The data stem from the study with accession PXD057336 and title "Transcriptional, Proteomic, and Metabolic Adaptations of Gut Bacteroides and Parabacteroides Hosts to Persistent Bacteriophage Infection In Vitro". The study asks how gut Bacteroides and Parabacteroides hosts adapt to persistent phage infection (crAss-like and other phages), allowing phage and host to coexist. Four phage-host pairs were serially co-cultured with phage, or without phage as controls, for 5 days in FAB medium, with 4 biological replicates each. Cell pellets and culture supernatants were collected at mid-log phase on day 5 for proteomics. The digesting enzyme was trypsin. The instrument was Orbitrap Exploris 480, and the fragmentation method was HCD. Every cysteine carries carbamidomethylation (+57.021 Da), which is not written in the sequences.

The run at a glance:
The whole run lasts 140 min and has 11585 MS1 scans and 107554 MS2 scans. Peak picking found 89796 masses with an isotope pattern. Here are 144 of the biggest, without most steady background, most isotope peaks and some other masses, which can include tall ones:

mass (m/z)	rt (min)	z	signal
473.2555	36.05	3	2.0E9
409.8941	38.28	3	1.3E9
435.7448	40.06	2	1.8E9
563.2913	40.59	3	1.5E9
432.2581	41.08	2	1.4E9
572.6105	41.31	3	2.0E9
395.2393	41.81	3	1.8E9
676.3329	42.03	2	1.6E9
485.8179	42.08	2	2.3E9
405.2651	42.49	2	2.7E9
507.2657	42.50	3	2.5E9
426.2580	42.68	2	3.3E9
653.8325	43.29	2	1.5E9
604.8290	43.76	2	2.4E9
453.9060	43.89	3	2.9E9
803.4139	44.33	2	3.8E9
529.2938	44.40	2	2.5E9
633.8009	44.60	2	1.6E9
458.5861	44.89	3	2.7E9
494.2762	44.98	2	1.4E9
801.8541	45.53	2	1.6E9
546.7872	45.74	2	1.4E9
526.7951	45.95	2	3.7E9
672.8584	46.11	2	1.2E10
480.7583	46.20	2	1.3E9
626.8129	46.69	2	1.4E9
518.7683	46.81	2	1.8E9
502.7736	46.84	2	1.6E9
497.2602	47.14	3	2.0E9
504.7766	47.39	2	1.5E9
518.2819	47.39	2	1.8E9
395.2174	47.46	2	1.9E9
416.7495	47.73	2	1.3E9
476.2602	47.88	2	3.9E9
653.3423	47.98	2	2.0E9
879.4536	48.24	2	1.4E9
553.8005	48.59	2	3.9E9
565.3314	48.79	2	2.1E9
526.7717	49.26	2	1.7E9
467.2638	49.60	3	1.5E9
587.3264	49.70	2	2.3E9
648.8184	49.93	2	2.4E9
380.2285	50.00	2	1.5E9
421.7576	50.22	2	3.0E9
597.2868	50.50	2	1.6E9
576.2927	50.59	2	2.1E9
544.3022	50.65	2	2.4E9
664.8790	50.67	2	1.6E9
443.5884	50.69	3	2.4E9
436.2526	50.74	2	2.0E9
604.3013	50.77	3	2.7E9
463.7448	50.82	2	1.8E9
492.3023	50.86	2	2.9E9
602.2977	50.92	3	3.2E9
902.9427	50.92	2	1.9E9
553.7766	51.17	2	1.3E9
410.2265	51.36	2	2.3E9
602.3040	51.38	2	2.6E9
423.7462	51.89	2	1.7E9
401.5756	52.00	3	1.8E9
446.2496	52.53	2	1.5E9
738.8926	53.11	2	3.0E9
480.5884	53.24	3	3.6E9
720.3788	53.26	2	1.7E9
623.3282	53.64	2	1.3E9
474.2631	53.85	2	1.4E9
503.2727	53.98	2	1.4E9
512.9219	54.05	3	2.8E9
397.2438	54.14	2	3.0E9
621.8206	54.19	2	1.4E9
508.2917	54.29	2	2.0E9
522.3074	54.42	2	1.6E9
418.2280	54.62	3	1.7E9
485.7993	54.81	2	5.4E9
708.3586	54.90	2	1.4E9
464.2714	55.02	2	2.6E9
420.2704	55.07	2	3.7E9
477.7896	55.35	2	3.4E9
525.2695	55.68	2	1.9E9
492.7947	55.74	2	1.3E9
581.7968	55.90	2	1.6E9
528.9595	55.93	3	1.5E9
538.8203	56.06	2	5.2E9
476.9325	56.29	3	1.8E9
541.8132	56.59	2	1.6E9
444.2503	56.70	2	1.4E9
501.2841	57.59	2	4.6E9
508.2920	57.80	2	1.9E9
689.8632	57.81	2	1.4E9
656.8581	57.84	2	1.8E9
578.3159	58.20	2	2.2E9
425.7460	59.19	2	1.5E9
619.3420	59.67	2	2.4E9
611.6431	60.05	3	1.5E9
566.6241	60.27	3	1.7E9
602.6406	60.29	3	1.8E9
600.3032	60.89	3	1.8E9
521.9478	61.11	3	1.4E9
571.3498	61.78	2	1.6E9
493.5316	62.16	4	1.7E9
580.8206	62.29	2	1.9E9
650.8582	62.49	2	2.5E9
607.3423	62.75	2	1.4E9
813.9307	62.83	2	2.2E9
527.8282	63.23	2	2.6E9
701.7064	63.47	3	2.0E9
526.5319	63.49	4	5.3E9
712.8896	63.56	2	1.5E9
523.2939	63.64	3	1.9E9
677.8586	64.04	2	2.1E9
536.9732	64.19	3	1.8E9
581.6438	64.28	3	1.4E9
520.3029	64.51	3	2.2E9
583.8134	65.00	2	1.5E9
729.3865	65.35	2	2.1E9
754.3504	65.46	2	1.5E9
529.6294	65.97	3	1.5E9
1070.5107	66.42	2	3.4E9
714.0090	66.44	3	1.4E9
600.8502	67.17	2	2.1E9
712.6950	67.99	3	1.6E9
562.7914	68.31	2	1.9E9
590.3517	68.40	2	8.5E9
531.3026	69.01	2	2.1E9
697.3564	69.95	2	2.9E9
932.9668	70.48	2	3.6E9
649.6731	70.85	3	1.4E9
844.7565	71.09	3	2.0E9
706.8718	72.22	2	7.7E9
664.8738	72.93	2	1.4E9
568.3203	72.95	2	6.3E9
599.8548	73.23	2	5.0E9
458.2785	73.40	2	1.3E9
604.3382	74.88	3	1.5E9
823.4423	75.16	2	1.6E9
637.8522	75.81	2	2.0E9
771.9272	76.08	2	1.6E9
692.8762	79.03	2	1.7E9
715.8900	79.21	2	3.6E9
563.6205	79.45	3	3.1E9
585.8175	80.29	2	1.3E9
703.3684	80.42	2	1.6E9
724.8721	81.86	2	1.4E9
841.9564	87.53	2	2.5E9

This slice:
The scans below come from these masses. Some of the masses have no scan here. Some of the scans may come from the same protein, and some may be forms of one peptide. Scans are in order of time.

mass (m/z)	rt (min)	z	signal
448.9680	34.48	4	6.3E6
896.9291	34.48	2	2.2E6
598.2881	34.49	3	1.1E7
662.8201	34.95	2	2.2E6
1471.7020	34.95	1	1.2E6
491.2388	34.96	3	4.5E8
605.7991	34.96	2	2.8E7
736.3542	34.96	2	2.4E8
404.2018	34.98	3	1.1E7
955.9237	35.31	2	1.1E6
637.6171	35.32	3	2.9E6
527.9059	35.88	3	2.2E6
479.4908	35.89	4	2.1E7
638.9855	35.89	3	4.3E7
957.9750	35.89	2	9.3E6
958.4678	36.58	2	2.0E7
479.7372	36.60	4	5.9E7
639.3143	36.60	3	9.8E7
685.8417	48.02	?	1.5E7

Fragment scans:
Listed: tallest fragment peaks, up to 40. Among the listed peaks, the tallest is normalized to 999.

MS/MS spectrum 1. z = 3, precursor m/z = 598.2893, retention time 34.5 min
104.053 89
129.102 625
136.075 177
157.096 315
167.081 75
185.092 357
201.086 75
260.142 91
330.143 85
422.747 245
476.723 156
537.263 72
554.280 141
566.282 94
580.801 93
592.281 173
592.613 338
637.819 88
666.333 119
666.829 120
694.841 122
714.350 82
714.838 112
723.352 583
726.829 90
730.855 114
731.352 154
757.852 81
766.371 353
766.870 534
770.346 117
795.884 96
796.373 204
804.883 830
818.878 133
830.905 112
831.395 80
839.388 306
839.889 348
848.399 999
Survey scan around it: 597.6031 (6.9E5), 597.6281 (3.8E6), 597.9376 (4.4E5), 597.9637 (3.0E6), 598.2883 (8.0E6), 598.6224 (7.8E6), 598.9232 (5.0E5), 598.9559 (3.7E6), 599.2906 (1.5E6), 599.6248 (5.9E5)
Assignments:
- 422.747: y6++
- 580.801: y10++
- 637.819: y11++
- 694.841: y12++
- 723.352: y13++
- 804.883: y14++
- 848.399: y15++
- 185.092: b2
- 714.350: y13-H2O++
- 714.838: y13-NH3++
- 795.884: y14-H2O++
- 796.373: y14-NH3++
- 839.388: y15-H2O++
- 839.889: y15-NH3++
- 167.081: b2-H2O
- 330.143: b3-H2O
- 157.096: a2
- 592.281: precursor-H2O+++
- 592.613: precursor-NH3+++
- 136.075: imm(Y)
Leading candidate: PSYGNNSGGDRPYRPR
Reliability: 90%
From: Pseudouridine synthase (DWX27_21615, A0A3E4KPQ3, Bacteroides intestinalis)

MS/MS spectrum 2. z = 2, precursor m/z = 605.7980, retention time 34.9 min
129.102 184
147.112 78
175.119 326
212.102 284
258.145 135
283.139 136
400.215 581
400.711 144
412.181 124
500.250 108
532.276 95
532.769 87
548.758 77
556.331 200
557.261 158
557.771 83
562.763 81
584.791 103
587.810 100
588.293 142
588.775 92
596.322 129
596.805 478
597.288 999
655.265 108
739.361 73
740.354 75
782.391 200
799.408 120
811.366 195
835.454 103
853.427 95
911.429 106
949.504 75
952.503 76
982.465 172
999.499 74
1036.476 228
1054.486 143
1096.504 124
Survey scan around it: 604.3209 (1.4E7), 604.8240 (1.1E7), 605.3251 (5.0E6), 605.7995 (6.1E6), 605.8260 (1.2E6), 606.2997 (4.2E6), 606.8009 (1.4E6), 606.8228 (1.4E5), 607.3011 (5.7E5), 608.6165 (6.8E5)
Assignments:
- 175.119: y1
- 556.331: y4
- 799.408: y7
- 400.215: y7++
- 999.499: y9
- 500.250: y9++
- 212.102: b2
- 283.139: b3
- 412.181: b4
- 655.265: b7
- 811.366: b8
- 1036.476: b10
- 782.391: y7-NH3
- 911.429: y8-NH3
- 982.465: y9-NH3
- 1096.504: y10-NH3
- 548.758: y10-NH3++
- 597.288: precursor-NH3++
Leading candidate: PNAEGGERPQR
Reliability: 99%
From: Pseudouridine synthase (DWX27_21615, A0A3E4KPQ3, Bacteroides intestinalis)

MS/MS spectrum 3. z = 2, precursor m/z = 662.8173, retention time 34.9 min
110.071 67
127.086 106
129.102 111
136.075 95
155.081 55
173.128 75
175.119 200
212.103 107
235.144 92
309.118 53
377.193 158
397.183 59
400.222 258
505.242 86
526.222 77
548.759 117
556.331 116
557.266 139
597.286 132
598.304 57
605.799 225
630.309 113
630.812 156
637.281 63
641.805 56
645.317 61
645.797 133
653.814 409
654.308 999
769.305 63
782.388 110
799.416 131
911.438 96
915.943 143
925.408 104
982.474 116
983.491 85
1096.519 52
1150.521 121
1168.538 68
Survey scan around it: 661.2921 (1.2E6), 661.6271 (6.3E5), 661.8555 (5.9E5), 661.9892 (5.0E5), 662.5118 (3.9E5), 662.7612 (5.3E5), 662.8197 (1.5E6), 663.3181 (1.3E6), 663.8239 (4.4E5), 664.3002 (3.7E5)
Compared with scan 2, this peptide measures about 114.04 Da heavier. The two peak together, so the shorter may have broken off the longer in the ion source. The peaks in common include scan 2's y1, y4 and y7. Moved by the same mass: that scan's b3 to 397.183 (b4 here), b4 to 526.222 (b5 here), b7 to 769.305 (b8 here), b8 to 925.408 (b9 here), b10 to 1150.521 (b11 here).
Assignments:
- 175.119: y1
- 556.331: y4
- 799.416: y7
- 557.266: y10++
- 605.799: y11++
- 212.103: b2
- 397.183: b4
- 526.222: b5
- 769.305: b8
- 925.408: b9
- 1150.521: b11
- 782.388: y7-NH3
- 911.438: y8-NH3
- 982.474: y9-NH3
- 1096.519: y10-NH3
- 548.759: y10-NH3++
- 597.286: y11-NH3++
- 309.118: b3-NH3
- 653.814: precursor-H2O++
- 654.308: precursor-NH3++
Leading candidate: NPNAEGGERPQR
Reliability: 99%
From: Pseudouridine synthase (DWX27_21615, A0A3E4KPQ3, Bacteroides intestinalis)

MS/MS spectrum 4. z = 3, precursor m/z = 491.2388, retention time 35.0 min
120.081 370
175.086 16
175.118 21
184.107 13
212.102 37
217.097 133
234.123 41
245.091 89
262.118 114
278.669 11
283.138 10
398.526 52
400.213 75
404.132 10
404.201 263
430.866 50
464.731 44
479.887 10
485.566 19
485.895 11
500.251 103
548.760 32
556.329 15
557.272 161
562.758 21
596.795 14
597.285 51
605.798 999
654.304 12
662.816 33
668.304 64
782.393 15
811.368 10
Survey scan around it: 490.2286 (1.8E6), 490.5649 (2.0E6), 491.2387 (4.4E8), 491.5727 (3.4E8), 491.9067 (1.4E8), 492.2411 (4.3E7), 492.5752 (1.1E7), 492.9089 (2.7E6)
Relative to scan 3, the neutral mass is about 147.07 Da heavier. The two peak together, so the shorter may have broken off the longer in the ion source. The peaks in common include scan 3's y1, y4, y10++ and y11++.
Assignments:
- 175.118: y1
- 556.329: y4
- 278.669: y4++
- 400.213: y7++
- 464.731: y8++
- 500.251: y9++
- 557.272: y10++
- 605.798: y11++
- 404.201: y11+++
- 662.816: y12++
- 262.118: b2
- 782.393: y7-NH3
- 548.760: y10-NH3++
- 596.795: y11-H2O++
- 597.285: y11-NH3++
- 654.304: y12-NH3++
- 245.091: b2-NH3
- 234.123: a2
- 485.566: precursor-NH3+++
- 184.107: int NP-CO
- 212.102: int NP
- 283.138: int PNA
- 120.081: imm(F)
Leading candidate: FNPNAEGGERPQR
Reliability: 99%
From: Pseudouridine synthase (DWX27_21615, A0A3E4KPQ3, Bacteroides intestinalis)

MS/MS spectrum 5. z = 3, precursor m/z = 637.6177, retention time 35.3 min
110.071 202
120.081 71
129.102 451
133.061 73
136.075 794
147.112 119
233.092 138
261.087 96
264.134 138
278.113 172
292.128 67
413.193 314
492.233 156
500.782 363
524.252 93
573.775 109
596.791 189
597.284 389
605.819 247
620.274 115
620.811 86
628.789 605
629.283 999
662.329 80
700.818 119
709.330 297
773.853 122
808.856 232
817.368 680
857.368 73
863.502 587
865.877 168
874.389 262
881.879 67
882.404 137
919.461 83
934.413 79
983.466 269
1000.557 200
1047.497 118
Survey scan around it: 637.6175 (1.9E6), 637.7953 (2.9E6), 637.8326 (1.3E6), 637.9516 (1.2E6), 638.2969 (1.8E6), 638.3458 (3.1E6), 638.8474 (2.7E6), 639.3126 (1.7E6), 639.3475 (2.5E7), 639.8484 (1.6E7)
Assignments:
- 133.061: y1
- 709.330: y13++
- 773.853: y14++
- 817.368: y15++
- 874.389: y16++
- 278.113: b2
- 700.818: y13-NH3++
- 808.856: y15-NH3++
- 865.877: y16-NH3++
- 261.087: b2-NH3
- 136.075: imm(Y)
Leading candidate: YNSEGGDRPQRPSYGNN
Reliability: 90%
From: Pseudouridine synthase (DWX27_21615, A0A3E4KPQ3, Bacteroides intestinalis)

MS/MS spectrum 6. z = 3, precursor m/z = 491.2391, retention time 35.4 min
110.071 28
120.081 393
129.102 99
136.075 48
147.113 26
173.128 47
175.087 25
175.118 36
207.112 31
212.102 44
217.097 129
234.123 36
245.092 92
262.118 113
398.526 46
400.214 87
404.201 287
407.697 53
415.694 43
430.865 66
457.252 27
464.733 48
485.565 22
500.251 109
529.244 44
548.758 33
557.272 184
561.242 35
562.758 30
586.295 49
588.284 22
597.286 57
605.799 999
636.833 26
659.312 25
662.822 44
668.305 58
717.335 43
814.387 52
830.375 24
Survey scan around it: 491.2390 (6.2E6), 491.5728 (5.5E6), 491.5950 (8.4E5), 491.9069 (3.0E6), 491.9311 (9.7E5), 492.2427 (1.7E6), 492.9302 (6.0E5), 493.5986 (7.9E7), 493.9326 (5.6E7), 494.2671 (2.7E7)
Same precursor as scan 4 and at about the same time. Shared peaks include that scan's y1, y7++, y8++, y9++, y10++, y11++, y11+++ and y12++.
Assignments:
- 175.118: y1
- 400.214: y7++
- 464.733: y8++
- 500.251: y9++
- 557.272: y10++
- 605.799: y11++
- 404.201: y11+++
- 662.822: y12++
- 262.118: b2
- 548.758: y10-NH3++
- 597.286: y11-NH3++
- 245.092: b2-NH3
- 234.123: a2
- 485.565: precursor-NH3+++
- 212.102: int NP
- 120.081: imm(F)
Leading candidate: FNPNAEGGERPQR
Reliability: 99%
From: Pseudouridine synthase (DWX27_21615, A0A3E4KPQ3, Bacteroides intestinalis)

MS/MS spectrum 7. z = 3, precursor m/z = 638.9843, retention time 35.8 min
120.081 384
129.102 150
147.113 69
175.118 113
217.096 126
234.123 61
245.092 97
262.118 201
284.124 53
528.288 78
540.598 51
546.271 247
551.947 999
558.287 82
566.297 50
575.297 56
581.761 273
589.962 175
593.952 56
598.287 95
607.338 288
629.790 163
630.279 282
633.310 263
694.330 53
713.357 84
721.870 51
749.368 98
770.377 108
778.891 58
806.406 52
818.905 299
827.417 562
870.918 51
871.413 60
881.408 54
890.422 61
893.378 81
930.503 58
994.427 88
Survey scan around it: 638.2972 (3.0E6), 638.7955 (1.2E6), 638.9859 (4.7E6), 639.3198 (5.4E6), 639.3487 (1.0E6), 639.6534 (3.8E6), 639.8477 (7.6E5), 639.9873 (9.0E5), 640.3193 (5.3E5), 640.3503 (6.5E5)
Assignments:
- 175.118: y1
- 528.288: y4
- 558.287: y10++
- 721.870: y14++
- 778.891: y15++
- 827.417: y16++
- 551.947: y16+++
- 589.962: y17+++
- 262.118: b2
- 694.330: b14++
- 870.918: b17++
- 713.357: y14-NH3++
- 770.377: y15-NH3++
- 818.905: y16-NH3++
- 245.092: b2-NH3
- 234.123: a2
- 633.310: precursor-NH3+++
- 120.081: imm(F)
- 871.413: b17++ M+1
Leading candidate: FNPNGGGRPGGYGRPQQR
Reliability: 90%
From: Pseudouridine synthase (DWX27_21615, A0A3E4KPQ3, Bacteroides intestinalis)

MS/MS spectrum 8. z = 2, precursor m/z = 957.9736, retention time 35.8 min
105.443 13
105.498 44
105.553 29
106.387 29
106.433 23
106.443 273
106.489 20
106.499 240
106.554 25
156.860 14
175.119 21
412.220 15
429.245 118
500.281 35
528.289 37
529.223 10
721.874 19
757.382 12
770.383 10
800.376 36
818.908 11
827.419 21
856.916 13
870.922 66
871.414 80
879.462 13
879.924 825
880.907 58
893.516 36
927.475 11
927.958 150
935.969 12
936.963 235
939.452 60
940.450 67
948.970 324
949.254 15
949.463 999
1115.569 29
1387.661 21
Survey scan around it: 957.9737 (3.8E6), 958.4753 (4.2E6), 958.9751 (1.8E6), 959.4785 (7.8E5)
The same neutral mass as scan 7, at another charge and at about the same time. Recurring here: scan 7's b17++, y1, y4, y14++ and y16++.
Assignments:
- 175.119: y1
- 528.289: y4
- 1115.569: y10
- 721.874: y14++
- 827.419: y16++
- 800.376: b8
- 1387.661: b14
- 870.922: b17++
- 770.383: y15-NH3++
- 818.908: y16-NH3++
- 948.970: precursor-H2O++
- 949.463: precursor-NH3++
Leading candidate: FNPNGGGRPGGYGRPQQR
Reliability: 90%
From: Pseudouridine synthase (DWX27_21615, A0A3E4KPQ3, Bacteroides intestinalis)

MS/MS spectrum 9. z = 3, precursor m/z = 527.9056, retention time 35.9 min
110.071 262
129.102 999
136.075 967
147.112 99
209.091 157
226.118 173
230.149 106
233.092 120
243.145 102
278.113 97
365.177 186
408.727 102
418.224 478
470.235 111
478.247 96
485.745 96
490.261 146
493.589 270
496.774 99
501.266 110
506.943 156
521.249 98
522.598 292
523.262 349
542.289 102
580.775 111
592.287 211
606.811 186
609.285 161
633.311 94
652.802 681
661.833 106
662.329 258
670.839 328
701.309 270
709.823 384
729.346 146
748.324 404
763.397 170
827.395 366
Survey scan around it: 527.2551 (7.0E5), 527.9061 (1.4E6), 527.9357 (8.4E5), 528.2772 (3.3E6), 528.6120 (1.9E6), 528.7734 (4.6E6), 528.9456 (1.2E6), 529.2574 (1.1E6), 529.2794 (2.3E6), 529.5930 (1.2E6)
Assignments:
- 408.727: y6++
- 523.262: y9++
- 580.775: y10++
- 609.285: y11++
- 652.802: y12++
- 709.823: y13++
- 278.113: b2
- 485.745: y8-H2O++
- 701.309: y13-NH3++
- 136.075: imm(Y)
Leading candidate: YNSGDGGDRPQRPY
Reliability: 90%
From: Pseudouridine synthase (DWX27_21615, A0A3E4KPQ3, Bacteroides intestinalis)

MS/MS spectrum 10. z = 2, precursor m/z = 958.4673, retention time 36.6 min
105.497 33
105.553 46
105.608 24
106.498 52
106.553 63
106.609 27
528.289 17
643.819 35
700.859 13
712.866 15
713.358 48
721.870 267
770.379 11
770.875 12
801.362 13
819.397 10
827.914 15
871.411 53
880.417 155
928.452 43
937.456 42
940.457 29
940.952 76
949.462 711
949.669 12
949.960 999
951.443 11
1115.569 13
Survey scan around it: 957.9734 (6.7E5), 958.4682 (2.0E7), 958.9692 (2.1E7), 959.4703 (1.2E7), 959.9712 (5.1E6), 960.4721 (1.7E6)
Relative to scan 8, the neutral mass is about 0.99 Da heavier. Shared peaks include scan 8's y4, y10 and y14++. Shifted by that mass, divided by the ion's charge: that scan's b8 to 801.362, b17++ to 871.411, y16++ to 827.914.
Assignments:
- 528.289: y4
- 1115.569: y10
- 721.870: y14++
- 827.914: y16++
- 801.362: b8
- 871.411: b17++
- 713.358: y14-NH3++
- 770.875: y15-NH3++
- 819.397: y16-NH3++
- 949.462: precursor-H2O++
- 949.960: precursor-NH3++
Leading candidate: FNPN[Deamidated]GGGRPGGYGRPQQR
Reliability: 85%
From: Pseudouridine synthase (DWX27_21615, A0A3E4KPQ3, Bacteroides intestinalis)

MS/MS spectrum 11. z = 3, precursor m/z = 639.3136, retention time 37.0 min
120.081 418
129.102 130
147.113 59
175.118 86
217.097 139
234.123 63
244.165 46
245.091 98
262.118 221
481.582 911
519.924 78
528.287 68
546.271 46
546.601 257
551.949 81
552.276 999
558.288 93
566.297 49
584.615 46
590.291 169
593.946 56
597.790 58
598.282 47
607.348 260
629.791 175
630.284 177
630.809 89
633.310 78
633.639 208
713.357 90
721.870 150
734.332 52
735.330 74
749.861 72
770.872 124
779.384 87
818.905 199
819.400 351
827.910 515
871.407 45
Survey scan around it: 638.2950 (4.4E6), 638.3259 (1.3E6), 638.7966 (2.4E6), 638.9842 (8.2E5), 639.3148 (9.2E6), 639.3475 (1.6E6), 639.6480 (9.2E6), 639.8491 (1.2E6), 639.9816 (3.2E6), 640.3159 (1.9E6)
The same neutral mass as scan 10, in a different charge state and at about the same time. Shared peaks include that scan's b17++, y4, y14++ and y16++.
Assignments:
- 175.118: y1
- 528.287: y4
- 558.288: y10++
- 721.870: y14++
- 779.384: y15++
- 519.924: y15+++
- 827.910: y16++
- 552.276: y16+++
- 590.291: y17+++
- 262.118: b2
- 871.407: b17++
- 713.357: y14-NH3++
- 770.872: y15-NH3++
- 819.400: y16-NH3++
- 245.091: b2-NH3
- 234.123: a2
- 633.310: precursor-H2O+++
- 633.639: precursor-NH3+++
- 120.081: imm(F)
Leading candidate: FNPN[Deamidated]GGGRPGGYGRPQQR
Reliability: 90%
From: Pseudouridine synthase (DWX27_21615, A0A3E4KPQ3, Bacteroides intestinalis)

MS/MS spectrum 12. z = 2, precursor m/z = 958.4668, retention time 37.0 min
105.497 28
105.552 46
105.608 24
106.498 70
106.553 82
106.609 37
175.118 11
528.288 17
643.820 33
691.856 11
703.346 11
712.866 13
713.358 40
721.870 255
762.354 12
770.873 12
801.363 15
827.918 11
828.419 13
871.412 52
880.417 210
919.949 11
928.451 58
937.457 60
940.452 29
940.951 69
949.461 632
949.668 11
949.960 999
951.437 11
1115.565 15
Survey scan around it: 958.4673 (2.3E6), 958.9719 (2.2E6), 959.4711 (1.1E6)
The same neutral mass as scan 11, in a different charge state and at about the same time. The peaks in common include scan 11's b17++, y1, y4, y14++ and y16++.
Assignments:
- 175.118: y1
- 528.288: y4
- 1115.565: y10
- 721.870: y14++
- 827.918: y16++
- 801.363: b8
- 871.412: b17++
- 713.358: y14-NH3++
- 770.873: y15-NH3++
- 880.417: b9-H2O
- 949.461: precursor-H2O++
- 949.960: precursor-NH3++
- 828.419: y16++ M+1
Leading candidate: FNPN[Deamidated]GGGRPGGYGRPQQR
Reliability: 80%
From: Pseudouridine synthase (DWX27_21615, A0A3E4KPQ3, Bacteroides intestinalis), if the peptide is right

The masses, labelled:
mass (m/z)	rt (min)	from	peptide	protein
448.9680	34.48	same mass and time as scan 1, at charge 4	PSYGNNSGGDRPYRPR	Pseudouridine synthase (A0A3E4KPQ3)
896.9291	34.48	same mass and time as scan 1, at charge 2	PSYGNNSGGDRPYRPR	Pseudouridine synthase (A0A3E4KPQ3)
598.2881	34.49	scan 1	PSYGNNSGGDRPYRPR	Pseudouridine synthase (A0A3E4KPQ3)
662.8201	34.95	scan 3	NPNAEGGERPQR	Pseudouridine synthase (A0A3E4KPQ3)
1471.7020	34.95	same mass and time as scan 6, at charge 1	FNPNAEGGERPQR	Pseudouridine synthase (A0A3E4KPQ3)
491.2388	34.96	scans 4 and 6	FNPNAEGGERPQR	Pseudouridine synthase (A0A3E4KPQ3)
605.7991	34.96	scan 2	PNAEGGERPQR	Pseudouridine synthase (A0A3E4KPQ3)
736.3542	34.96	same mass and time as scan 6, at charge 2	FNPNAEGGERPQR	Pseudouridine synthase (A0A3E4KPQ3)
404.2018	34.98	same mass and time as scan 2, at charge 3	PNAEGGERPQR	Pseudouridine synthase (A0A3E4KPQ3)
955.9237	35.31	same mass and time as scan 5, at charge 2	YNSEGGDRPQRPSYGNN	Pseudouridine synthase (A0A3E4KPQ3)
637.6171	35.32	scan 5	YNSEGGDRPQRPSYGNN	Pseudouridine synthase (A0A3E4KPQ3)
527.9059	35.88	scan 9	YNSGDGGDRPQRPY	Pseudouridine synthase (A0A3E4KPQ3)
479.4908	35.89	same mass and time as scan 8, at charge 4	FNPNGGGRPGGYGRPQQR	Pseudouridine synthase (A0A3E4KPQ3)
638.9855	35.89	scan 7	FNPNGGGRPGGYGRPQQR	Pseudouridine synthase (A0A3E4KPQ3)
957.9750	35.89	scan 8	FNPNGGGRPGGYGRPQQR	Pseudouridine synthase (A0A3E4KPQ3)
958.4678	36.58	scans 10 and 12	FNPN[Deamidated]GGGRPGGYGRPQQR	Pseudouridine synthase (A0A3E4KPQ3)
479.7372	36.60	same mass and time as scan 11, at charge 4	FNPN[Deamidated]GGGRPGGYGRPQQR	Pseudouridine synthase (A0A3E4KPQ3)
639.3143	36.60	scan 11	FNPN[Deamidated]GGGRPGGYGRPQQR	Pseudouridine synthase (A0A3E4KPQ3)
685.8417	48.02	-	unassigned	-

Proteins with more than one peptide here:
- Scans 1, 2, 3, 4, 5, 6, 7, 8, 9, 10 and 11: 7 peptides of Pseudouridine synthase (DWX27_21615, A0A3E4KPQ3, Bacteroides intestinalis). These scans cover residues 68-80, 101-127, 170-183 and 202-219 of its 484 residues. Scan 12 may belong here too.